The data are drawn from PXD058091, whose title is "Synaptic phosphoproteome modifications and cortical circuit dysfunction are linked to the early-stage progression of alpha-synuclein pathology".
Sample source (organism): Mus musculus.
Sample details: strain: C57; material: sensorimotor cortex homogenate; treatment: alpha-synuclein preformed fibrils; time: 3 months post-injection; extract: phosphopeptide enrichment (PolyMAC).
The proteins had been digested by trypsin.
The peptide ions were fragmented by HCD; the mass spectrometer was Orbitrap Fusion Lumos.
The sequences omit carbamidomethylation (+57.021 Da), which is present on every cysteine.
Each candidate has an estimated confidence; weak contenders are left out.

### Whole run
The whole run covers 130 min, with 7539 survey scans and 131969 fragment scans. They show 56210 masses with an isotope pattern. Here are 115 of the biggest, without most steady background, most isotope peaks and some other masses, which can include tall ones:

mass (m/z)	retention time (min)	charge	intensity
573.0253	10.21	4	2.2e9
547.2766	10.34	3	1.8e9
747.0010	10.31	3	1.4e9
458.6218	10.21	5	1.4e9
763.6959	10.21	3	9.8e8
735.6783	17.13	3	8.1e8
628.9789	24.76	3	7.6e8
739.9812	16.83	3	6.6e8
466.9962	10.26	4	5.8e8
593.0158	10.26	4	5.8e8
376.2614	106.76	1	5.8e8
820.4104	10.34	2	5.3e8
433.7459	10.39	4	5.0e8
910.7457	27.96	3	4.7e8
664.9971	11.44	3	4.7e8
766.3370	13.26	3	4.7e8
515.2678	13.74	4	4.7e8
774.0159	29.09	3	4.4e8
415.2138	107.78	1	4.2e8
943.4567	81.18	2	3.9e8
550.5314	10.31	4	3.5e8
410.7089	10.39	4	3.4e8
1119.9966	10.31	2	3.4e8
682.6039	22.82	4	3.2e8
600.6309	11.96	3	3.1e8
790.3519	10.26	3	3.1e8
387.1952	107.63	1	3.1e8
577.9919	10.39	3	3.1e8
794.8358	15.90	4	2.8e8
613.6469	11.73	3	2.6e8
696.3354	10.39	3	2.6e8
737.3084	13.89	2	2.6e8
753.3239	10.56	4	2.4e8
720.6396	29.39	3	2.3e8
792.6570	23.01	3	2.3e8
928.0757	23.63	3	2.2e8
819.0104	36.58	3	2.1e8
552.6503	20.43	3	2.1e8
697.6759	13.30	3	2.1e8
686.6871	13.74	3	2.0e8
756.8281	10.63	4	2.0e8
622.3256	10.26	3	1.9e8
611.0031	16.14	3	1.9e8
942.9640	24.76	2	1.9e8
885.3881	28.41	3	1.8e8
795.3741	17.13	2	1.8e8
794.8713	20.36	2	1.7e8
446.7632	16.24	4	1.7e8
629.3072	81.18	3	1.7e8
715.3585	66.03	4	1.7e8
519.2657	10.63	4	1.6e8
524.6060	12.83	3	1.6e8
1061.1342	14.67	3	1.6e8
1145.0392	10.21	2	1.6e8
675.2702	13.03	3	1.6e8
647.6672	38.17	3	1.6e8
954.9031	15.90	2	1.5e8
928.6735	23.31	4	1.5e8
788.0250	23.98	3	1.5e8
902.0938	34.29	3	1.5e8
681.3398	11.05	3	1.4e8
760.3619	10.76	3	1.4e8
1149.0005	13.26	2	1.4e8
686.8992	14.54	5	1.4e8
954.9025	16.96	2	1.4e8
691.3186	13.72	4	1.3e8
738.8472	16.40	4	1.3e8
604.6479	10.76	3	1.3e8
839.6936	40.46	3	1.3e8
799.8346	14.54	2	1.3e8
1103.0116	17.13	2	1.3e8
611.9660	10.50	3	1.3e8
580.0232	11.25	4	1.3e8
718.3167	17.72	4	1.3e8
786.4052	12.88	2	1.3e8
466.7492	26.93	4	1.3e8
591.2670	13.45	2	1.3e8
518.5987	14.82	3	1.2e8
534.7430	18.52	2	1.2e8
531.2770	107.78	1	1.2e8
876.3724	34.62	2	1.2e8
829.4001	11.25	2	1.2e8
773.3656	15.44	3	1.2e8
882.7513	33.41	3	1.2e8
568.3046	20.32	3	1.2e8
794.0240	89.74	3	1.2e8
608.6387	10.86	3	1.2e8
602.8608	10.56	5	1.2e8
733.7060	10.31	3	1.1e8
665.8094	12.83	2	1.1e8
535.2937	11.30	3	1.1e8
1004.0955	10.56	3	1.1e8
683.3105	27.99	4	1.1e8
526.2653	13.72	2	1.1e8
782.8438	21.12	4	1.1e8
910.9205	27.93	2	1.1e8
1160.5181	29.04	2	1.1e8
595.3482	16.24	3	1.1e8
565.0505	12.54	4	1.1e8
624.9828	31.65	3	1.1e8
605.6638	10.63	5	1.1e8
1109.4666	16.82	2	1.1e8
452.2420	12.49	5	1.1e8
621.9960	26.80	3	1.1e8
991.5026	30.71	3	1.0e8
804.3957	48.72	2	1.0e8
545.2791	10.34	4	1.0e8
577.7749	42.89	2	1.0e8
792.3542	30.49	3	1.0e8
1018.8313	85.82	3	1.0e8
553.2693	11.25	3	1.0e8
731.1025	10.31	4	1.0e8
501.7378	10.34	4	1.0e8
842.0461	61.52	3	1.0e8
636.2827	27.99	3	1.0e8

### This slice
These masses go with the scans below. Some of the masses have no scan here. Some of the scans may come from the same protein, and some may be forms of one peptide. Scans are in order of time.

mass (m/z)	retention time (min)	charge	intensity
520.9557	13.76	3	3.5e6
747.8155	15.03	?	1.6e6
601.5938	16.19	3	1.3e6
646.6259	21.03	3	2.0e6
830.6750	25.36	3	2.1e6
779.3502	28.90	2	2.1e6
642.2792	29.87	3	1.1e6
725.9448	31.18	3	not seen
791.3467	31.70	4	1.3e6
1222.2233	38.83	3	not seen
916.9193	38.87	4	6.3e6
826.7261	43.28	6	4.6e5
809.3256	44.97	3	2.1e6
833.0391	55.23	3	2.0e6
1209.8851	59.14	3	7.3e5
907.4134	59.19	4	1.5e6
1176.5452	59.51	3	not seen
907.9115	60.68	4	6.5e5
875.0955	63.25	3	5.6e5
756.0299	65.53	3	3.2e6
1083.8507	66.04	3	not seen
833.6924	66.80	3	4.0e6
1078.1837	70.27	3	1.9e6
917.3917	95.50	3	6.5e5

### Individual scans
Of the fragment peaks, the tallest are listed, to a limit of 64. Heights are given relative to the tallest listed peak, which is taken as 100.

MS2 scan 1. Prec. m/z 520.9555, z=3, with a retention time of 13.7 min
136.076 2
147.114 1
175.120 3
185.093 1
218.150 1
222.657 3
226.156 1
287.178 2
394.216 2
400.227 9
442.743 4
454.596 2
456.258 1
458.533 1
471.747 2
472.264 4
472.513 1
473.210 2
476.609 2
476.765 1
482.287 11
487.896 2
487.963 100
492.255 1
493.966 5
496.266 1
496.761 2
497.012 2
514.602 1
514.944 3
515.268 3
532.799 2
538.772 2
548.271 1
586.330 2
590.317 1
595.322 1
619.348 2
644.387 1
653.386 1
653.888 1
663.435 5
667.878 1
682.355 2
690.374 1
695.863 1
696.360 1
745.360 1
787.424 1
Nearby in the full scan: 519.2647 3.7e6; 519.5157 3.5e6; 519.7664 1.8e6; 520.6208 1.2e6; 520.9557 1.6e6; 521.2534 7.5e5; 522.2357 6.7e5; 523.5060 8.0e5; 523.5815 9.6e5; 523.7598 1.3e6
Annotated peaks: 175.120 is y1; 222.657 is y3 2+; 287.178 is y4 2+; 400.227 is y6 2+; 532.799 is y9-H3PO4 2+; 663.435 is b6-H3PO4; 644.387 is b11-H3PO4 2+; 487.963 is precursor-H3PO4 3+; 514.944 is precursor-NH3 3+
Call: KLRPVS[Phospho]PEEIRR isolated at M+1
Conf.: weak
From: Protein spire homolog 1 (Spire1, Q52KF3), if the peptide is right

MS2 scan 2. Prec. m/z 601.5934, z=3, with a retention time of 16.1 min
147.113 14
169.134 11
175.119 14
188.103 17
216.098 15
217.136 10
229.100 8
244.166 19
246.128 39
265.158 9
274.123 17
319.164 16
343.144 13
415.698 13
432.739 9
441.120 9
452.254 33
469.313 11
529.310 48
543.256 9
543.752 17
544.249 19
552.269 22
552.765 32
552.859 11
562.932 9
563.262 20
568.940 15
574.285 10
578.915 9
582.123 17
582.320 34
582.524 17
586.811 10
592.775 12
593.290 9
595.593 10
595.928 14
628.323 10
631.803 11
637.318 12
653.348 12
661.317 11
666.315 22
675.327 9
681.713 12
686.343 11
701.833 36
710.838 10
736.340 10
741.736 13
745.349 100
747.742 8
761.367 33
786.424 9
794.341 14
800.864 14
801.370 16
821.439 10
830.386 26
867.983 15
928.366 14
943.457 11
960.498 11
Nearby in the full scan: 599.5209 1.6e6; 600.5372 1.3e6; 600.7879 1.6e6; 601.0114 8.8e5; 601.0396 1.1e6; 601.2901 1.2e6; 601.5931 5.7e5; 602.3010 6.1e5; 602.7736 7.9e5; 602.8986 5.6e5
Annotated peaks: 175.119 is y1; 452.254 is y8 2+; 574.285 is y10 2+; 631.803 is y11 2+; 794.341 is y14 2+; 216.098 is b2; 666.315 is y12-H3PO4 2+; 701.833 is y13-H3PO4 2+; 745.349 is y14-H3PO4 2+; 188.103 is a2
Call: NTSAS[Phospho]DEDERLSVGSR
Conf.: moderate
Competing matches: NTS[Phospho]ASDEDERLSVGSR (very weak)
These differ only in where the modification sits.
From: Isoform 2 of Leucine-rich repeat flightless-interacting protein 1 (Lrrfip1, Q3UZ39-2) (or a close relative)

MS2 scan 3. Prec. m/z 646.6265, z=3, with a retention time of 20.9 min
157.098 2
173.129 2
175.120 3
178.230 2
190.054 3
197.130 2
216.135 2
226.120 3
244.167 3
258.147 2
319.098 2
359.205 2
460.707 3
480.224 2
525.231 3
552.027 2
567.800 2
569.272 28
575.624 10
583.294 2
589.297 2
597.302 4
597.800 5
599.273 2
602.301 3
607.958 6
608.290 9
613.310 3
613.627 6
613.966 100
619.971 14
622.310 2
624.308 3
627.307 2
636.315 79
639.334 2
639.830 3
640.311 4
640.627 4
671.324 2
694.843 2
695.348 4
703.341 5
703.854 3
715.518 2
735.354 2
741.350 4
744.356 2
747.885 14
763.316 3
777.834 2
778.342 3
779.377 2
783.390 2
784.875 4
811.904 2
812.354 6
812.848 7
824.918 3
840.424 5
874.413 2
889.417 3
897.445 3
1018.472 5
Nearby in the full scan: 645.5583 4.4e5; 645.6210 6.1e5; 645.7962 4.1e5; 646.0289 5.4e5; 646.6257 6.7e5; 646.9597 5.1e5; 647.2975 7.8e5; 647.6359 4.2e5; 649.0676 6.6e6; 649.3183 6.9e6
Annotated peaks: 175.120 is y1; 359.205 is y3; 589.297 is y5; 703.341 is y7; 889.417 is y8; 1018.472 is y9; 636.315 is y11 2+; 460.707 is b7 2+; 525.231 is b8 2+; 627.307 is y11-H2O 2+; 735.354 is y13-H3PO4 2+; 784.875 is y14-H3PO4 2+; 569.272 is b5-H3PO4; 741.350 is b13-H3PO4 2+; 613.966 is precursor-H3PO4 3+; 640.627 is precursor-H2O 3+
Call: DRVES[Phospho]PREWGGTESPR
Conf.: very strong
From: non-specific serine/threonine protein kinase (Lmtk3, A0A3B2WCD2)

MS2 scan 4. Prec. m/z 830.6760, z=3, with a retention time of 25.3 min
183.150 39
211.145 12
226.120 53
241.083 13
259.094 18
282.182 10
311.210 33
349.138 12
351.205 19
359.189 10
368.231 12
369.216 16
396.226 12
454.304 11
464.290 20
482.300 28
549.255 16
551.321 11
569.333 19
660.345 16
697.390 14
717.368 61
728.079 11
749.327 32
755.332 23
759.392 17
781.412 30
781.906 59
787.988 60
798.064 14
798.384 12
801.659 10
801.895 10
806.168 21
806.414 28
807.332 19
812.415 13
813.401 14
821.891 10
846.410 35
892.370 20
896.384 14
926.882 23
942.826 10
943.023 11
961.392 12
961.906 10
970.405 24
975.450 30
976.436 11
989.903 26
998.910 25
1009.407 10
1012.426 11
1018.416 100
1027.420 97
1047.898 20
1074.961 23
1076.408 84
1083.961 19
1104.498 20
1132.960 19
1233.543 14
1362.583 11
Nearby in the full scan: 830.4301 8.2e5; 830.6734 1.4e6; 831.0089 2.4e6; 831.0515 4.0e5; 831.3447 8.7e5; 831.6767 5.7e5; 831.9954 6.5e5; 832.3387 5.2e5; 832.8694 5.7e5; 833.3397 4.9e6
Annotated peaks: 660.345 is y7; 717.368 is y8; 359.189 is y8 2+; 846.410 is y9; 975.450 is y10; 1104.498 is y11; 1233.543 is y12; 1362.583 is y13; 892.370 is y16 2+; 1047.898 is y19 2+; 1076.408 is y20 2+; 1132.960 is y21 2+; 787.988 is y22 3+; 226.120 is b3; 396.226 is b5; 926.882 is y17-H3PO4 2+; 970.405 is y18-H3PO4 2+; 998.910 is y19-H3PO4 2+; 1027.420 is y20-H3PO4 2+; 1083.961 is y21-H3PO4 2+; 368.231 is a5
Call: AGPLGGSS[Phospho]YEEEEEEEGGGGGERK
Conf.: strong
From: Nectin-1 (Nectin1, Q9JKF6)

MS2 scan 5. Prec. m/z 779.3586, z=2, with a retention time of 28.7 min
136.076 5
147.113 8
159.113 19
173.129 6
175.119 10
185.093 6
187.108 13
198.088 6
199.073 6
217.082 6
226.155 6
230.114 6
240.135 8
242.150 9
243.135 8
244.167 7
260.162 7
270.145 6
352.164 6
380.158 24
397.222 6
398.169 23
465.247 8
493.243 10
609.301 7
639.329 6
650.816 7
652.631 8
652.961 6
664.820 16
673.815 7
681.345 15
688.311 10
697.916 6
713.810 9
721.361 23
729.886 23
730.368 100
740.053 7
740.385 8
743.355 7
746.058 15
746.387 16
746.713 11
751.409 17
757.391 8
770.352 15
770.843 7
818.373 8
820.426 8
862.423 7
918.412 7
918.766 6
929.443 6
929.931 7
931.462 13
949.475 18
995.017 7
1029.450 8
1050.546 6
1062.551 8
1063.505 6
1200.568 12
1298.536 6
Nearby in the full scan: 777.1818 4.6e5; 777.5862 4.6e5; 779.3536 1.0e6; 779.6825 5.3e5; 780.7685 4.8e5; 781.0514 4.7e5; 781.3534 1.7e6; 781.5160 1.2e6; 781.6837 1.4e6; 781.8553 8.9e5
Annotated peaks: 260.162 is y2; 397.222 is y3; 751.409 is y6; 918.412 is y7; 688.311 is y12 2+; 398.169 is b5; 1298.536 is b12; 713.810 is b13 2+; 242.150 is y2-H2O; 243.135 is y2-NH3; 820.426 is y7-H3PO4; 949.475 is y8-H3PO4; 1029.450 is y8-H2O; 1062.551 is y9-H3PO4; 639.329 is y12-H3PO4 2+; 380.158 is b5-H2O; 493.243 is b6-H2O; 1063.505 is b11-H3PO4; 1200.568 is b12-H3PO4; 664.820 is b13-H3PO4 2+; 730.368 is precursor-H3PO4 2+; 770.352 is precursor-H2O 2+; 770.843 is precursor-NH3 2+; 226.155 is internal-PK
Call: [Gln->pyro-Glu]-QAGGTIES[Phospho]PKEHQL
Conf.: very strong
From: Protocadherin 9 (Pcdh9, F8VPK8)

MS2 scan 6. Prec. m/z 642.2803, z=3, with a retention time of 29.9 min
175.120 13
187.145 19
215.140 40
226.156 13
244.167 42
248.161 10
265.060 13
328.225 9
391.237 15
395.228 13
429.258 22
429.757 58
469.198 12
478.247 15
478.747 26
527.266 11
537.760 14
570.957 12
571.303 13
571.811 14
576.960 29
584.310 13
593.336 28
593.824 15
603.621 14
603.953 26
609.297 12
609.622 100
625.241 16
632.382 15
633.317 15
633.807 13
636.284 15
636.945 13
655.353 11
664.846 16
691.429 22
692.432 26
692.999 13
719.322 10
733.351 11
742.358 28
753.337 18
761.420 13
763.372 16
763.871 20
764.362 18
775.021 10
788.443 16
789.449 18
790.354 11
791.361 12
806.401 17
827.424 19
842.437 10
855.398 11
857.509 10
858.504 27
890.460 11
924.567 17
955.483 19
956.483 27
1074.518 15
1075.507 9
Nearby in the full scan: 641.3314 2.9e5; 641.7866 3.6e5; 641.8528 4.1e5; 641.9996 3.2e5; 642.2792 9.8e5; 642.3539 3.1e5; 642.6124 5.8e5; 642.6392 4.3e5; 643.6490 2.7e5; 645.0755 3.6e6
Annotated peaks: 244.167 is y2; 391.237 is y3; 632.382 is y5; 761.420 is y6; 890.460 is y7; 625.241 is b5; 753.337 is b6; 226.156 is y2-H2O; 1074.518 is y9-H3PO4; 537.760 is y9-H3PO4 2+; 527.266 is b5-H3PO4; 655.353 is b6-H3PO4; 469.198 is b8-H3PO4 2+; 609.622 is precursor-H3PO4 3+; 636.284 is precursor-H2O 3+
Call: S[Phospho]RSVDKS[Phospho]DEELQFPK
Conf.: moderate
Competing matches: SRS[Phospho]VDKS[Phospho]DEELQFPK (very weak)
These differ only in where the modification sits.
From: Protein spire homolog 1 (Spire1, Q52KF3)

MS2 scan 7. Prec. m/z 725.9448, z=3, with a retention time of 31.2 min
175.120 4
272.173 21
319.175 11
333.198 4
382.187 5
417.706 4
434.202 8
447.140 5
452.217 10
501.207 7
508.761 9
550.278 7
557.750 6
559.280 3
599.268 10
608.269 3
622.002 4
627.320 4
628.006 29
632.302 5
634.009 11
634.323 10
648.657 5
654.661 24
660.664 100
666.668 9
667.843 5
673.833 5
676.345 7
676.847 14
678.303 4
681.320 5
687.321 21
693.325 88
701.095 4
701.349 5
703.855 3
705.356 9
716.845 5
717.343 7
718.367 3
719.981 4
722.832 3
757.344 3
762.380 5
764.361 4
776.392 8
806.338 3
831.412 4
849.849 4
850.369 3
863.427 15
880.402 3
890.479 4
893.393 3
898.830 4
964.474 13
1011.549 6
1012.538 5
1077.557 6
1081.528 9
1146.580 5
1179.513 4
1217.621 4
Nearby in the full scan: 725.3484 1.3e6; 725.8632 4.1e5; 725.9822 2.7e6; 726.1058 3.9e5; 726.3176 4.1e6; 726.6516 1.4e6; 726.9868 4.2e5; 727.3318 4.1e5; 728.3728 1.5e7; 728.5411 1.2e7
Annotated peaks: 175.120 is y1; 272.173 is y2; 764.361 is y6; 898.830 is y14 2+; 849.849 is y14-H3PO4 2+
Call: ESYSDSM[Oxidation]HS[Phospho]YEEFSEPR
Conf.: weak
Competing matches: ESYSDS[Phospho]M[Oxidation]HSYEEFSEPR (very weak); ESYS[Phospho]DSM[Oxidation]HSYEEFSEPR (very weak)
These differ only in where the modification sits.
From: Protein unc-13 homolog A (Unc13a, Q4KUS2)

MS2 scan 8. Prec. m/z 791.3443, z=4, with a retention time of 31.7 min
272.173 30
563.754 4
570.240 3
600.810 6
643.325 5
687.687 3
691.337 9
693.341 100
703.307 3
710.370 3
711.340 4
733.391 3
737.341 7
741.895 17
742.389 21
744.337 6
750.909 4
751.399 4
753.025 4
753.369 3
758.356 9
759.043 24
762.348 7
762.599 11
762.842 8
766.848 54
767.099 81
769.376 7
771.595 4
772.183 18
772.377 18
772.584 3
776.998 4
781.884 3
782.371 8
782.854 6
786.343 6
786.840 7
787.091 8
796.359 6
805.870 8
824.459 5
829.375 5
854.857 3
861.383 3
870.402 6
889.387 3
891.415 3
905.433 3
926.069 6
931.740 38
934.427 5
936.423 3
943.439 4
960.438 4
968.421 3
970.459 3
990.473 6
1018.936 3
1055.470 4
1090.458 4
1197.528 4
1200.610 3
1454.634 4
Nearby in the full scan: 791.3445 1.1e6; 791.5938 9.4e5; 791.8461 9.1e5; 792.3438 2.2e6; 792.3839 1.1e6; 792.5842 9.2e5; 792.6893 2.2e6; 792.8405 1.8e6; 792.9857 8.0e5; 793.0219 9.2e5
Annotated peaks: 272.173 is y2; 786.343 is y13 2+; 854.857 is y14 2+; 570.240 is y14 3+; 1018.936 is y17 2+; 703.307 is y18 3+; 829.375 is b8; 1055.470 is b10; 563.754 is b11 2+; 1197.528 is b12; 1454.634 is b14; 796.359 is b15 2+; 889.387 is b17 2+; 737.341 is y13-H3PO4 2+; 805.870 is y14-H3PO4 2+; 870.402 is y15-H3PO4 2+; 934.427 is y16-H3PO4 2+; 766.848 is precursor-H3PO4 4+; 786.840 is precursor-H2O 4+; 787.091 is precursor-NH3 4+; 767.099 is precursor-H3PO4 4+ iso1
Call: GEGGREWGPEAAQEHGEATRDWTSES[Phospho]PR
Conf.: moderate
Competing matches: GEGGREWGPEAAQEHGEATRDWTS[Phospho]ESPR (very weak)
These differ only in where the modification sits.
From: non-specific serine/threonine protein kinase (Lmtk3, A0A3B2WCD2)

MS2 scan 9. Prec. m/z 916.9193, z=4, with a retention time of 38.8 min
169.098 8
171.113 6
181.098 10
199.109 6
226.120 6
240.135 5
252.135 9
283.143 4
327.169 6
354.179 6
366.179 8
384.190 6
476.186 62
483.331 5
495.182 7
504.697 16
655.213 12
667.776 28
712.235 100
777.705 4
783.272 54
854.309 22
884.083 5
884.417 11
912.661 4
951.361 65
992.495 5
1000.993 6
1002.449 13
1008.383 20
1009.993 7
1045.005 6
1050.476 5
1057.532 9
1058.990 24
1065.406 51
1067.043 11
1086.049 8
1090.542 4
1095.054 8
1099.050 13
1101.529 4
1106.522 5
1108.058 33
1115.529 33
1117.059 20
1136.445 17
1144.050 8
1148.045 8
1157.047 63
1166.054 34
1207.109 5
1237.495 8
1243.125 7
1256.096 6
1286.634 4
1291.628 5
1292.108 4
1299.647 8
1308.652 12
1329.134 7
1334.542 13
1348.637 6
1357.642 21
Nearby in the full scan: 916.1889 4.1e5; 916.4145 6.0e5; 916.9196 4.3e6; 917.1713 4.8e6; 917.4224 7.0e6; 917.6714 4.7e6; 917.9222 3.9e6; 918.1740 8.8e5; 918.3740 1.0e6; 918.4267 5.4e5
Annotated peaks: 495.182 is y3; 655.213 is y4; 712.235 is y5; 783.272 is y6; 854.309 is y7; 951.361 is y8; 476.186 is y8 2+; 1008.383 is y9; 504.697 is y9 2+; 1065.406 is y10; 1136.445 is y11; 1237.495 is y12; 1334.542 is y13; 667.776 is y13 2+; 483.331 is b4; 1002.449 is b19 2+; 1058.990 is b20 2+; 1115.529 is b21 2+; 1166.054 is b22 2+; 777.705 is b22 3+; 1329.134 is b26 2+; 1357.642 is b27 2+; 1009.993 is b20-H3PO4 2+; 1050.476 is b20-NH3 2+; 1106.522 is b21-H2O 2+; 1117.059 is b22-H3PO4 2+; 1157.047 is b22-H2O 2+; 1256.096 is b24-H2O 2+; 1291.628 is b25-H2O 2+; 1292.108 is b25-NH3 2+; 1308.652 is b27-H3PO4 2+; 1348.637 is b27-H2O 2+; 912.661 is precursor-NH3 4+; 169.098 is internal-PA; 171.113 is internal-LG; 181.098 is internal-TP-H2O; 199.109 is internal-TP; 226.120 is internal-GPA; 240.135 is internal-PAA; 283.143 is internal-AGGP; 327.169 is internal-PTAG; 384.190 is internal-PTAGG
Call: KLQLGTS[Phospho]QEGQGQTGSHGELLTPTAGGPAAGCCCR
Conf.: weak
Competing matches: KLQLGT[Phospho]SQEGQGQTGSHGELLTPTAGGPAAGCCCR (very weak); KLQLGTSQEGQGQTGS[Phospho]HGELLTPTAGGPAAGCCCR (very weak); KLQLGTSQEGQGQT[Phospho]GSHGELLTPTAGGPAAGCCCR (very weak)
These differ only in where the modification sits.
From: Calcium/calmodulin-dependent protein kinase type 1 (Camk1, Q91YS8)

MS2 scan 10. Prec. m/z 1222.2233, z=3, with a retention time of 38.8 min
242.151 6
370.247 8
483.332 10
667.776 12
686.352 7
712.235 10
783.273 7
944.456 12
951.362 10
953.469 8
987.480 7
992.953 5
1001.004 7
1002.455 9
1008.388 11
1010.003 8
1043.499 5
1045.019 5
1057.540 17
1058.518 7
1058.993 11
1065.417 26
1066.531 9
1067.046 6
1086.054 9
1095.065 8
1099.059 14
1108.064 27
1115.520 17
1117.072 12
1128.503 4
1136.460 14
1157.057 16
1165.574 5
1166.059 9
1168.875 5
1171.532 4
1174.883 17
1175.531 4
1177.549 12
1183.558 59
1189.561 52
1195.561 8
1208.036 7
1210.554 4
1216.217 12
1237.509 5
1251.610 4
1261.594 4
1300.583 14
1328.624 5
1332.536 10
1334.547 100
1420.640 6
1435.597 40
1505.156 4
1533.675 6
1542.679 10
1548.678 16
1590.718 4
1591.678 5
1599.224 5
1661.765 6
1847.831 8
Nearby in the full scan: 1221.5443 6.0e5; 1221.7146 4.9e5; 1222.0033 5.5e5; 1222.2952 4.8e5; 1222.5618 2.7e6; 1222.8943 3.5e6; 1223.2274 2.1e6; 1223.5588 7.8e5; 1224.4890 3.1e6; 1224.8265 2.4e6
Annotated peaks: 712.235 is y5; 783.273 is y6; 951.362 is y8; 1008.388 is y9; 1065.417 is y10; 1334.547 is y13; 667.776 is y13 2+; 1435.597 is y14; 1548.678 is y15; 1661.765 is y16; 1847.831 is y18; 992.953 is y19 2+; 1208.036 is y24 2+; 1300.583 is y26 2+; 1591.678 is y31 2+; 370.247 is b3; 483.332 is b4; 1002.455 is b19 2+; 1058.993 is b20 2+; 1166.059 is b22 2+; 1542.679 is y31-H3PO4 2+; 1599.224 is y32-H3PO4 2+; 953.469 is b19-H3PO4 2+; 1010.003 is b20-H3PO4 2+; 1117.072 is b22-H3PO4 2+; 1157.057 is b22-H2O 2+; 1189.561 is precursor-H3PO4 3+; 1216.217 is precursor-H2O 3+; 242.151 is internal-LQ
Call: KLQLGTS[Phospho]QEGQGQTGSHGELLTPTAGGPAAGCCCR
Conf.: moderate
Competing matches: KLQLGT[Phospho]SQEGQGQTGSHGELLTPTAGGPAAGCCCR (very weak)
These differ only in where the modification sits.
From: Calcium/calmodulin-dependent protein kinase type 1 (Camk1, Q91YS8)

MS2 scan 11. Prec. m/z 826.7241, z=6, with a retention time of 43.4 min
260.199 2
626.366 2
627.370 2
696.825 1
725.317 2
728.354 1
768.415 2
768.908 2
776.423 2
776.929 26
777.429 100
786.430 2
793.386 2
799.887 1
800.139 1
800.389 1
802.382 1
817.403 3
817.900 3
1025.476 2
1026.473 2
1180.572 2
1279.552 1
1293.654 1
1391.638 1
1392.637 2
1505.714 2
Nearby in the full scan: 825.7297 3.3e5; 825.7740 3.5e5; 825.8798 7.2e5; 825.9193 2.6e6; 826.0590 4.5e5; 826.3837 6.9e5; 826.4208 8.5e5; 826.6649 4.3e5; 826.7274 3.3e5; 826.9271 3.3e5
Annotated peaks: no assignments
Call: unassigned

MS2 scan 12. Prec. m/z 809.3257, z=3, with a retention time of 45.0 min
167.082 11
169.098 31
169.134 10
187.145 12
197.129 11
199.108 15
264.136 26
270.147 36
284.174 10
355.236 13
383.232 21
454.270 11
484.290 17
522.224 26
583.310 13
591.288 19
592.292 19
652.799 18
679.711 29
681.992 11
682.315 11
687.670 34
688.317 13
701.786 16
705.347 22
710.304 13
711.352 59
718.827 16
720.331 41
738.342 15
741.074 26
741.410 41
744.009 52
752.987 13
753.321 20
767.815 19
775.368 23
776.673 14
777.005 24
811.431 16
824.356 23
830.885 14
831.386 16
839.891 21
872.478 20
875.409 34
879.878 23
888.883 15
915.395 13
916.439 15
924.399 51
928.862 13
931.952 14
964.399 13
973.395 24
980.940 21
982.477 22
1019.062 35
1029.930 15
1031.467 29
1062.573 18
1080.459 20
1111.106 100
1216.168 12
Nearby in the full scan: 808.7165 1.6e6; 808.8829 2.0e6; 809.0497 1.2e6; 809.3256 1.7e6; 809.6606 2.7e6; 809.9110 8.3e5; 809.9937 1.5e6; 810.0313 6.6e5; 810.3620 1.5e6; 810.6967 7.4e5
Annotated peaks: 284.174 is y2; 484.290 is y4; 169.098 is b2; 270.147 is b3; 383.232 is b4; 454.270 is b5; 583.310 is b6; 811.431 is b8; 982.477 is y8-NH3; 592.292 is y10-H3PO4 2+; 973.395 is y16-H3PO4 2+; 1029.930 is y17-H3PO4 2+; 1080.459 is y18-H3PO4 2+; 355.236 is a4; 776.673 is precursor-H3PO4 3+; 777.005 is precursor-H3PO4 3+ iso1
Call: APTLAELDS[Phospho]S[Phospho]DS[Phospho]EEEKSLHK
Conf.: moderate
Competing matches: APTLAELDSS[Phospho]DS[Phospho]EEEKS[Phospho]LHK (very weak)
These differ only in where the modification sits.
From: Protein spire homolog 1 (Spire1, Q52KF3), if the peptide is right

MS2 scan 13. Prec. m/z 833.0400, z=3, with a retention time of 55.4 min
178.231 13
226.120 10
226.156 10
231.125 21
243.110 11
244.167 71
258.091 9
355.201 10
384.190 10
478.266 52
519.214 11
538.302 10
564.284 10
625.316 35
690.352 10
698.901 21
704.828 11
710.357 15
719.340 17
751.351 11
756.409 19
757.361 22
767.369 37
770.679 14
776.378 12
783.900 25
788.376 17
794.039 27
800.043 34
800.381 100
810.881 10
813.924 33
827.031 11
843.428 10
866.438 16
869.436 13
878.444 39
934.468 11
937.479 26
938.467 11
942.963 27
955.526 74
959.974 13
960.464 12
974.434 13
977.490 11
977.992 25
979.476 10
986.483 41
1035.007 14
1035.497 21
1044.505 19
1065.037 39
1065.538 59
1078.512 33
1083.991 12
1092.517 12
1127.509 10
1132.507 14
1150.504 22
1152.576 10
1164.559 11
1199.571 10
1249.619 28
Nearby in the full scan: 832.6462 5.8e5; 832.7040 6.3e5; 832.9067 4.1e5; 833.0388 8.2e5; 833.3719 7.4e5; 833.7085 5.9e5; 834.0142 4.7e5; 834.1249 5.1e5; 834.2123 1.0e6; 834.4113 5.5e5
Annotated peaks: 244.167 is y2; 698.901 is y12 2+; 756.409 is y13 2+; 813.924 is y14 2+; 878.444 is y15 2+; 942.963 is y16 2+; 986.483 is y17 2+; 243.110 is b3; 226.156 is y2-H2O; 355.201 is y3-H2O; 869.436 is y15-H2O 2+; 1078.512 is y19-H3PO4 2+; 800.043 is precursor-H3PO4 3+; 827.031 is precursor-NH3 3+; 800.381 is precursor-H3PO4 3+ iso1
Call: AGNS[Phospho]DSEEDDANERVDLILEPK isolated at M+1
Conf.: weak
Competing matches: AGNSDS[Phospho]EEDDANERVDLILEPK isolated at M+1 (weak)
These differ only in where the modification sits.
From: WASH complex subunit 2 (Washc2, Q6PGL7)

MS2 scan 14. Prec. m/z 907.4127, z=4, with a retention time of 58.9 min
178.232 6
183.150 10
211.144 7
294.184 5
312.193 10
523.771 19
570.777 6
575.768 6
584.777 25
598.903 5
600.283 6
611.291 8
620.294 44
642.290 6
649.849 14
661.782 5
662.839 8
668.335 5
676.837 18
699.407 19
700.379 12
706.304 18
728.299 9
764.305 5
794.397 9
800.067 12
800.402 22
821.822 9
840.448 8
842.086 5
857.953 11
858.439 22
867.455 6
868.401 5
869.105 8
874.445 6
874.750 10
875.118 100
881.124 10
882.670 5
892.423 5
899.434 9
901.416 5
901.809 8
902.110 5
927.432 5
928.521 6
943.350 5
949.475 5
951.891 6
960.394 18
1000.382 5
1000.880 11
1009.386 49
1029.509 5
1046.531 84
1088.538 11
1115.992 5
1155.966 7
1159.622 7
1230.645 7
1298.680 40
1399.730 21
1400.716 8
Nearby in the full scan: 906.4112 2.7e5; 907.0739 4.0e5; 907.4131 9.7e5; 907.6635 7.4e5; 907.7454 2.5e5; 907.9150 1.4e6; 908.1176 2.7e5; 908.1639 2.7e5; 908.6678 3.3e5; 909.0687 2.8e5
Annotated peaks: 699.407 is y6; 928.521 is y8; 1088.538 is y9; 1298.680 is y11; 649.849 is y11 2+; 1399.730 is y12; 700.379 is y12 2+; 764.305 is b13 2+; 821.822 is b14 2+; 1009.386 is b17 2+; 943.350 is b16-H2O 2+; 960.394 is b17-H3PO4 2+; 1000.382 is b17-H2O 2+; 1000.880 is b17-NH3 2+; 1115.992 is b20-H3PO4 2+; 1155.966 is b20-H2O 2+; 294.184 is internal-PIT-H2O; 312.193 is internal-PIT; 600.283 is internal-PLCTQ
Call: GIHNFRAS[Phospho]GDYDNDCTNPITPLCTQPDQVIK
Conf.: moderate
Competing matches: GIHNFRASGDY[Phospho]DNDCTNPITPLCTQPDQVIK (very weak)
These differ only in where the modification sits.
From: WD repeat-containing protein 48 (Wdr48, Q8BH57)

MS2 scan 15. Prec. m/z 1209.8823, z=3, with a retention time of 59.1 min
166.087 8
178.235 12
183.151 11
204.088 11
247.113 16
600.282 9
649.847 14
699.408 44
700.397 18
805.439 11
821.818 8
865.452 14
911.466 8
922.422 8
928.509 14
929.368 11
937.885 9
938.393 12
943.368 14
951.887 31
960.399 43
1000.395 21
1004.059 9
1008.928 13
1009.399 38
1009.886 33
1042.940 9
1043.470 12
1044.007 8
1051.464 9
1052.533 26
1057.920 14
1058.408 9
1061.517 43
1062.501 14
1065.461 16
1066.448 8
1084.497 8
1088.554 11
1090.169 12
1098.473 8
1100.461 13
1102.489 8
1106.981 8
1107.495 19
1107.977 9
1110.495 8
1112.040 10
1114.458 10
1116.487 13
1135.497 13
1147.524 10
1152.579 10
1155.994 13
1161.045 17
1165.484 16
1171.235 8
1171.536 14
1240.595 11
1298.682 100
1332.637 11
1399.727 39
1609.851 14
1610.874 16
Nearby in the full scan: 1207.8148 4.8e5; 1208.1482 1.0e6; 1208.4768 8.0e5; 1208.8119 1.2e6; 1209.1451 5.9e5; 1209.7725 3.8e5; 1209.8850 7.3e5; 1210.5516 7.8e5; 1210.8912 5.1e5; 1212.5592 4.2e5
Annotated peaks: 699.408 is y6; 928.509 is y8; 1088.554 is y9; 1298.682 is y11; 649.847 is y11 2+; 1399.727 is y12; 1609.851 is y14; 805.439 is y14 2+; 1135.497 is b10; 821.818 is b14 2+; 1009.399 is b17 2+; 1057.920 is b18 2+; 1114.458 is b19 2+; 911.466 is y8-NH3; 865.452 is b8-H3PO4; 943.368 is b16-H2O 2+; 960.399 is b17-H3PO4 2+; 1000.395 is b17-H2O 2+; 1008.928 is b18-H3PO4 2+; 1065.461 is b19-H3PO4 2+; 1155.994 is b20-H2O 2+; 600.282 is internal-PLCTQ
Call: GIHNFRAS[Phospho]GDYDNDCTNPITPLCTQPDQVIK isolated at M+1
Conf.: moderate
Competing matches: GIHNFRASGDYDNDCT[Phospho]NPITPLCTQPDQVIK isolated at M+1 (very weak)
These differ only in where the modification sits.
From: WD repeat-containing protein 48 (Wdr48, Q8BH57)

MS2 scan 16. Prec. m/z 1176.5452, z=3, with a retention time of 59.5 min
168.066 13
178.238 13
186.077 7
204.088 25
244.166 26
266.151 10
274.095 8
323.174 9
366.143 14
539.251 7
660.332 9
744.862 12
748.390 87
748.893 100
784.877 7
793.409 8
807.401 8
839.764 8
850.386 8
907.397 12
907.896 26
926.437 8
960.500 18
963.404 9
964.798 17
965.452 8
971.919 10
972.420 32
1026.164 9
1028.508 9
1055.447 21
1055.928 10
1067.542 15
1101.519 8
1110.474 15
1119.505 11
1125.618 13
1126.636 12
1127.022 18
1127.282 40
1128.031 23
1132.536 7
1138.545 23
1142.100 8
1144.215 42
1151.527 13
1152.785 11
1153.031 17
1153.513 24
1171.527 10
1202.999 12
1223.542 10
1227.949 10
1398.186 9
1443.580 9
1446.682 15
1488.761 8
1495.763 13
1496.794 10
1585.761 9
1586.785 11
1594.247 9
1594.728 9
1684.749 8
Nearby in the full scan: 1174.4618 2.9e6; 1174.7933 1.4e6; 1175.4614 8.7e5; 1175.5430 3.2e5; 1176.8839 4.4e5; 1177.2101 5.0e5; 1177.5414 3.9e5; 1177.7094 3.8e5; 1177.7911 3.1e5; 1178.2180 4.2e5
Annotated peaks: 244.166 is y2; 1125.618 is y10; 1488.761 is y13; 744.862 is y13 2+; 1585.761 is y14; 793.409 is y14 2+; 1153.031 is y20 2+; 1110.474 is b9; 1223.542 is b10; 907.397 is b15 2+; 971.919 is b16 2+; 784.877 is y14-NH3 2+; 972.420 is y17-NH3 2+; 963.404 is b16-NH3 2+
Call: GHREEEQEDLTKDMDEPS[Phospho]PVPNVEEVTLPK
Conf.: weak
From: SWI/SNF complex subunit SMARCC2 (Smarcc2, Q6PDG5), if the peptide is right

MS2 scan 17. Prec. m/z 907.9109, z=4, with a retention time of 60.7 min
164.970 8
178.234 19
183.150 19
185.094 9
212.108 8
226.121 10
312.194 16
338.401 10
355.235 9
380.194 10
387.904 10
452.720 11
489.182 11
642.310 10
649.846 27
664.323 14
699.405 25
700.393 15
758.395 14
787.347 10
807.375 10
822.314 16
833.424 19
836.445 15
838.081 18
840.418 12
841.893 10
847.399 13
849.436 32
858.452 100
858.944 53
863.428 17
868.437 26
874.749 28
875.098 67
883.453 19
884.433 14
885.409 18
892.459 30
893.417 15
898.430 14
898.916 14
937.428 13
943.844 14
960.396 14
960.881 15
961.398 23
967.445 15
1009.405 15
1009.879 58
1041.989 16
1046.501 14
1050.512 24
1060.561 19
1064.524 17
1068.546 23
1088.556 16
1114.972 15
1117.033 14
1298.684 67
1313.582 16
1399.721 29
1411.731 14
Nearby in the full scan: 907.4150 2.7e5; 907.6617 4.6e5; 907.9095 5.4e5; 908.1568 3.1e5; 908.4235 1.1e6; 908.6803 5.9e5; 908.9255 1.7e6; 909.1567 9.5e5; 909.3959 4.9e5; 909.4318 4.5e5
Annotated peaks: 699.405 is y6; 1088.556 is y9; 1298.684 is y11; 649.846 is y11 2+; 1399.721 is y12; 1050.512 is y18 2+; 883.453 is b8; 822.314 is b14 2+; 1009.879 is b17 2+; 1009.405 is b26 3+; 1041.989 is y18-NH3 2+; 943.844 is b16-H2O 2+; 312.194 is internal-PIT
Call: GIHNFRASGDY[Phospho]DN[Deamidated]DCTNPITPLCTQPDQVIK isolated at M+1
Conf.: weak
Competing matches: GIHN[Deamidated]FRASGDY[Phospho]DNDCTNPITPLCTQPDQVIK isolated at M+1 (very weak)
From: WD repeat-containing protein 48 (Wdr48, Q8BH57), if the peptide is right

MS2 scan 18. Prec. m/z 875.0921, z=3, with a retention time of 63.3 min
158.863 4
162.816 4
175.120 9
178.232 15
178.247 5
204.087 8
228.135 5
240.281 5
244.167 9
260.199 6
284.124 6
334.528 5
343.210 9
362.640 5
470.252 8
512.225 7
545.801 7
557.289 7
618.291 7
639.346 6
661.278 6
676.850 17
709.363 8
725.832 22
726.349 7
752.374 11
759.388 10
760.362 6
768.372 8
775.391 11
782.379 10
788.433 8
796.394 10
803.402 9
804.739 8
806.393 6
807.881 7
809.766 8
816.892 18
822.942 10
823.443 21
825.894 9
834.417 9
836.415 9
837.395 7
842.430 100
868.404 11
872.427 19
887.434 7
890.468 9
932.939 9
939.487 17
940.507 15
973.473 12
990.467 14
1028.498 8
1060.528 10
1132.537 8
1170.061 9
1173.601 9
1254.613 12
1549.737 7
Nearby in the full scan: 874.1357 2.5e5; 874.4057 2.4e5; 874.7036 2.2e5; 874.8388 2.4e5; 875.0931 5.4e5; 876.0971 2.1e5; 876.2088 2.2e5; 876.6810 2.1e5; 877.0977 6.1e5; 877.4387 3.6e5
Annotated peaks: 244.167 is y2; 557.289 is y5; 759.388 is y7; 973.473 is y9; 1060.528 is y10; 1173.601 is y11; 837.395 is y22 3+; 725.832 is b12 2+; 782.379 is b13 2+; 825.894 is b14 2+; 932.939 is b16 2+; 545.801 is b10-H3PO4 2+; 676.850 is b12-H3PO4 2+; 816.892 is b14-H2O 2+; 834.417 is b15-H3PO4 2+; 842.430 is precursor-H3PO4 3+
Call: LVRPLSMSHS[Phospho]FDLSDVTTPESPK
Conf.: very weak
Competing matches: LVRPLSMS[Phospho]HSFDLSDVTTPESPK (very weak); LVRPLS[Phospho]MSHSFDLSDVTTPESPK (very weak)
These differ only in where the modification sits.
From: Protein spire homolog 1 (Spire1, Q52KF3)

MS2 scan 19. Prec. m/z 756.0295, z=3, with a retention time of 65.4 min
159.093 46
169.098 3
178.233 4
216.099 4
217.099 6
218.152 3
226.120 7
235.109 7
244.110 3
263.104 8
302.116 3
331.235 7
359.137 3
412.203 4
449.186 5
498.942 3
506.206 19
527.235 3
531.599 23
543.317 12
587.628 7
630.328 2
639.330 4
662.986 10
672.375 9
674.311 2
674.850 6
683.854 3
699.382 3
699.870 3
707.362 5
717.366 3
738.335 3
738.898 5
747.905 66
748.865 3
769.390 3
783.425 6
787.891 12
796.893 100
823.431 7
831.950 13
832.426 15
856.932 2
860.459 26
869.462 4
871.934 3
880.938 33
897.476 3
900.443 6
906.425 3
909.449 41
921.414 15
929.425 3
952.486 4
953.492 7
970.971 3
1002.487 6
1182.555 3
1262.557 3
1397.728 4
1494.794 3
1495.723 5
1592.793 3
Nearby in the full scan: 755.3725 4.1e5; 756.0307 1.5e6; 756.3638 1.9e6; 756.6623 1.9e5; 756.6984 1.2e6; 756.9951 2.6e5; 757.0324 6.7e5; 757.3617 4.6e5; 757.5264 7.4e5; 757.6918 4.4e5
Annotated peaks: 218.152 is y2; 331.235 is y3; 543.317 is y5; 921.414 is y8; 1495.723 is y13; 1592.793 is y14; 796.893 is y14 2+; 880.938 is y16 2+; 909.449 is y17 2+; 1002.487 is y18 2+; 263.104 is b2; 449.186 is b3; 506.206 is b4; 823.431 is y8-H3PO4; 699.382 is y13-H3PO4 2+; 1494.794 is y14-H3PO4; 747.905 is y14-H3PO4 2+; 787.891 is y14-H2O 2+; 783.425 is y15-H3PO4 2+; 831.950 is y16-H3PO4 2+; 871.934 is y16-H2O 2+; 860.459 is y17-H3PO4 2+; 900.443 is y17-H2O 2+; 953.492 is y18-H3PO4 2+; 235.109 is a2; 169.098 is internal-PA; 226.120 is internal-GPA; 244.110 is internal-WG; 302.116 is internal-DW; 359.137 is internal-DWG; 412.203 is internal-WGPA; 672.375 is internal-PPTTFK; 159.093 is imm. W
Call: FDWGPAPPTTFKPNS[Phospho]PDLAK
Conf.: very strong
From: Protocadherin 9 (Pcdh9, F8VPK8)

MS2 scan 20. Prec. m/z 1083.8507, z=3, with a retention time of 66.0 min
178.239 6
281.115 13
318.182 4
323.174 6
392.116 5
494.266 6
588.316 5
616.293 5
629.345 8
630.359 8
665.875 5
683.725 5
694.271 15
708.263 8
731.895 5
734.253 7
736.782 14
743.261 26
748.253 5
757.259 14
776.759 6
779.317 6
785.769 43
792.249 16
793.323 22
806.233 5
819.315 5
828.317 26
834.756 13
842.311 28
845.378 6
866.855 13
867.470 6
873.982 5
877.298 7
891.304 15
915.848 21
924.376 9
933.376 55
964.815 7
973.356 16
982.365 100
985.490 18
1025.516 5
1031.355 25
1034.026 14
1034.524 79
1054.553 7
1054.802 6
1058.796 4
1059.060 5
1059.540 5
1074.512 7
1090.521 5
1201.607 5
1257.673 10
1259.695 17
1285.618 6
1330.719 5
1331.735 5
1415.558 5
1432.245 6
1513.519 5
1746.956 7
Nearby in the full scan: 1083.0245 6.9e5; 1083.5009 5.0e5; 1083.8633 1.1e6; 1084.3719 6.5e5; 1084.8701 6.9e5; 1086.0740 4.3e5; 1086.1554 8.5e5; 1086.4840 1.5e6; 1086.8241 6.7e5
Annotated peaks: 494.266 is y4; 630.359 is y11 2+; 665.875 is y12 2+; 1746.956 is y16; 873.982 is y16 2+; 392.116 is b3; 845.378 is b8; 1059.540 is y20-H3PO4 2+
Call: M[Oxidation]EDPGSVLSTACGT[Phospho]PGYVAPEVLAQKPYSK isolated at M+1
Conf.: weak
From: Calcium/calmodulin-dependent protein kinase type 1 (Camk1, Q91YS8), if the peptide is right

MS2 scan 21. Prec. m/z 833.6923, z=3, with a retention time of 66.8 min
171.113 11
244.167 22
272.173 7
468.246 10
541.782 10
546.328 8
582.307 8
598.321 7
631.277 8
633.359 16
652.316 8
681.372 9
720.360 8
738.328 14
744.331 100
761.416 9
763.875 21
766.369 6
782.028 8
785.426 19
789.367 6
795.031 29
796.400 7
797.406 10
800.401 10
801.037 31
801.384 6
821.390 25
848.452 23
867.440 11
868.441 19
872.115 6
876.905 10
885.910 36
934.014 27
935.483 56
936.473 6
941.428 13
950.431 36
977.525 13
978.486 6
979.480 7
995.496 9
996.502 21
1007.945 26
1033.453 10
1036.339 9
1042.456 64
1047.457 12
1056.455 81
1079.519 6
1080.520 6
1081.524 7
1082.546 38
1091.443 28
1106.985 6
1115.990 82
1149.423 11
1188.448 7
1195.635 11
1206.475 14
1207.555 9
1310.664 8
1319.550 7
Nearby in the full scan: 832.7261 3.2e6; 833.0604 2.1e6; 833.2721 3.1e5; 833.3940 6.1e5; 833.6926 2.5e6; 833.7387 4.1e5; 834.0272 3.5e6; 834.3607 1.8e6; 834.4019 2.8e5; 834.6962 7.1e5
Annotated peaks: 244.167 is y2; 546.328 is y5; 633.359 is y6; 761.416 is y7; 848.452 is y8; 935.483 is y9; 468.246 is y9 2+; 1082.546 is y10; 541.782 is y10 2+; 1195.635 is y11; 598.321 is y11 2+; 1310.664 is y12; 720.360 is y13 2+; 763.875 is y14 2+; 821.390 is y15 2+; 885.910 is y16 2+; 950.431 is y17 2+; 1007.945 is y18 2+; 1091.443 is y19 2+; 171.113 is b2; 876.905 is y16-H2O 2+; 941.428 is y17-H2O 2+; 1042.456 is y19-H3PO4 2+; 1115.990 is y20-H3PO4 2+; 631.277 is b6-H3PO4; 801.037 is precursor-H3PO4 3+
Call: GLFS[Phospho]DEEDSEDLFSSQSSSKPK
Conf.: very strong
From: WASH complex subunit 2 (Washc2, Q6PGL7)

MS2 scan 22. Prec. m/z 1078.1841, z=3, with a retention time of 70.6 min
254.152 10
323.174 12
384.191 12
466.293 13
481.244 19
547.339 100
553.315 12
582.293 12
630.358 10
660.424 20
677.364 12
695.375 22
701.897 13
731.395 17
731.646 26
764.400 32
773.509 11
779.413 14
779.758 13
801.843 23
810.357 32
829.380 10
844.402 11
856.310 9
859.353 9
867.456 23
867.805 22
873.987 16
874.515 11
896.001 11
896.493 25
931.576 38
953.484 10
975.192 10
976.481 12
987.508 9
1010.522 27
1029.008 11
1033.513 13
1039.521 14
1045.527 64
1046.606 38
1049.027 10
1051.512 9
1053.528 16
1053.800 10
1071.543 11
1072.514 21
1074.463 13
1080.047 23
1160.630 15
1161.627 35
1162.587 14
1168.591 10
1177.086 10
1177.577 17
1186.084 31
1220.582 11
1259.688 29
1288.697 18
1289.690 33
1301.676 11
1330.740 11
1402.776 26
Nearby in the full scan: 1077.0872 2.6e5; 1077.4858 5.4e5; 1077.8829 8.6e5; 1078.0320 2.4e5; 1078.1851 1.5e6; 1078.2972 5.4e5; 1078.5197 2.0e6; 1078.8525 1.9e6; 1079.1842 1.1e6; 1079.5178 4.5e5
Annotated peaks: 1259.688 is y11; 630.358 is y11 2+; 1330.740 is y12; 873.987 is y16 2+; 829.380 is b8; 1045.527 is precursor-H3PO4 3+; 1072.514 is precursor-NH3 3+
Call: MEDPGSVLSTACGT[Phospho]PGYVAPEVLAQKPYSK
Conf.: very weak
Competing matches: MEDPGS[Phospho]VLSTACGTPGYVAPEVLAQKPYSK (very weak); MEDPGSVLS[Phospho]TACGTPGYVAPEVLAQKPYSK (very weak)
These differ only in where the modification sits.
From: Calcium/calmodulin-dependent protein kinase type 1 (Camk1, Q91YS8), if the peptide is right

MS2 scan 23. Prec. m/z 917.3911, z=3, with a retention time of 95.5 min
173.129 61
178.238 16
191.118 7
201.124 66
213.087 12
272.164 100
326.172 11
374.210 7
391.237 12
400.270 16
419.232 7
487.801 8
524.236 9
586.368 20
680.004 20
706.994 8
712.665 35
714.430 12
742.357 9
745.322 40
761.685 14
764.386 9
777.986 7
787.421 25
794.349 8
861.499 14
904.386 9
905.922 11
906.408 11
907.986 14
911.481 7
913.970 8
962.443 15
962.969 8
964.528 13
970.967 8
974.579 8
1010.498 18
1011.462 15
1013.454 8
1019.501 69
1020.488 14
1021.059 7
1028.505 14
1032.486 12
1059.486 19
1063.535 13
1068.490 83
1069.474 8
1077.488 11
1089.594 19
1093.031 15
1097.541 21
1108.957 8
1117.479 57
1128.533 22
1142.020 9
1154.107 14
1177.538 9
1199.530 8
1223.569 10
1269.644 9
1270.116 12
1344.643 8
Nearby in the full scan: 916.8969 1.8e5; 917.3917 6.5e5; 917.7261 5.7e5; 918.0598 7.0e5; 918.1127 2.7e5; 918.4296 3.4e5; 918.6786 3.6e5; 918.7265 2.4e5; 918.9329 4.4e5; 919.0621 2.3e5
Annotated peaks: 400.270 is y3; 586.368 is y5; 714.430 is y6; 861.499 is y7; 974.579 is y8; 487.801 is y8 2+; 1089.594 is y9; 201.124 is b2; 272.164 is b3; 419.232 is b4; 1108.957 is y18-H2O 2+; 1117.479 is y19-H3PO4 2+; 173.129 is a2; 391.237 is a4; 326.172 is internal-PDL
Call: SLAFPDLS[Phospho]EGS[Phospho]S[Phospho]TEDLFQSVKPR
Conf.: weak
Competing matches: SLAFPDLS[Phospho]EGSS[Phospho]T[Phospho]EDLFQSVKPR (very weak); SLAFPDLS[Phospho]EGS[Phospho]ST[Phospho]EDLFQSVKPR (very weak); SLAFPDLSEGS[Phospho]S[Phospho]T[Phospho]EDLFQSVKPR (very weak)
These differ only in where the modification sits.
From: WASH complex subunit 2 (Washc2, Q6PGL7)

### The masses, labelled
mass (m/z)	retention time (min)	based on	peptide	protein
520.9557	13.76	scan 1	KLRPVS[Phospho]PEEIRR isolated at M+1 (only a guess)	Spire1, if the peptide is right
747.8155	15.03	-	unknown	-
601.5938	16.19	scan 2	NTSAS[Phospho]DEDERLSVGSR (site uncertain)	Lrrfip1 (or a close relative)
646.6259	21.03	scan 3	DRVES[Phospho]PREWGGTESPR	Lmtk3
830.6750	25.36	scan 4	AGPLGGSS[Phospho]YEEEEEEEGGGGGERK	Nectin1
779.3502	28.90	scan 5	[Gln->pyro-Glu]-QAGGTIES[Phospho]PKEHQL	Pcdh9
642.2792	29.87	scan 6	S[Phospho]RSVDKS[Phospho]DEELQFPK (site uncertain)	Spire1
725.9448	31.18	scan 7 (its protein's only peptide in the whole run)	ESYSDSM[Oxidation]HS[Phospho]YEEFSEPR (site uncertain)	Unc13a (rests on one peptide)
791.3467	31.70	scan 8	GEGGREWGPEAAQEHGEATRDWTSES[Phospho]PR (site uncertain)	Lmtk3
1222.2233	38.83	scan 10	KLQLGTS[Phospho]QEGQGQTGSHGELLTPTAGGPAAGCCCR (site uncertain)	Camk1
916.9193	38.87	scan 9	KLQLGTS[Phospho]QEGQGQTGSHGELLTPTAGGPAAGCCCR (site uncertain)	Camk1
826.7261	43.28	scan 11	unknown	-
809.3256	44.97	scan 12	APTLAELDS[Phospho]S[Phospho]DS[Phospho]EEEKSLHK (uncertain)	Spire1, if the peptide is right
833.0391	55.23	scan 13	AGNS[Phospho]DSEEDDANERVDLILEPK isolated at M+1 (site uncertain)	Washc2
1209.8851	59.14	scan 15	GIHNFRAS[Phospho]GDYDNDCTNPITPLCTQPDQVIK isolated at M+1 (site uncertain)	Wdr48
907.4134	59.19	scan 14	GIHNFRAS[Phospho]GDYDNDCTNPITPLCTQPDQVIK (site uncertain)	Wdr48
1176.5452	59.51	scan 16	GHREEEQEDLTKDMDEPS[Phospho]PVPNVEEVTLPK (uncertain)	Smarcc2, if the peptide is right
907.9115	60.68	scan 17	GIHNFRASGDY[Phospho]DN[Deamidated]DCTNPITPLCTQPDQVIK isolated at M+1 (only a guess)	Wdr48, if the peptide is right
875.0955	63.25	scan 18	LVRPLSMSHS[Phospho]FDLSDVTTPESPK (site uncertain)	Spire1
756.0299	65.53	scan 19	FDWGPAPPTTFKPNS[Phospho]PDLAK	Pcdh9
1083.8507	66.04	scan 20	M[Oxidation]EDPGSVLSTACGT[Phospho]PGYVAPEVLAQKPYSK isolated at M+1 (uncertain)	Camk1, if the peptide is right
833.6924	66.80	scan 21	GLFS[Phospho]DEEDSEDLFSSQSSSKPK	Washc2
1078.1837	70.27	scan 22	MEDPGSVLSTACGT[Phospho]PGYVAPEVLAQKPYSK (only a guess)	Camk1, if the peptide is right
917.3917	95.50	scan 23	SLAFPDLS[Phospho]EGS[Phospho]S[Phospho]TEDLFQSVKPR (site uncertain)	Washc2

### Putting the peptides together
- Scans 3 and 8: 2 peptides of non-specific serine/threonine protein kinase (Lmtk3, A0A3B2WCD2). These scans cover residues 926-953 and 1006-1021 of its 1446 residues.
- Scans 5 and 19: 2 peptides of Protocadherin 9 (Pcdh9, F8VPK8). These scans cover residues 918-937 and 1224-1237 of its 1237 residues.
- Scans 6 and 18: 2 peptides of Protein spire homolog 1 (Spire1, Q52KF3). These scans cover residues 238-260 and 518-532 of its 598 residues. Scans 1 and 12 may belong here too.
- Scans 13, 21 and 23: 3 peptides of WASH complex subunit 2 (Washc2, Q6PGL7). These scans cover residues 154-175, 530-551 and 1162-1184 of its 1334 residues.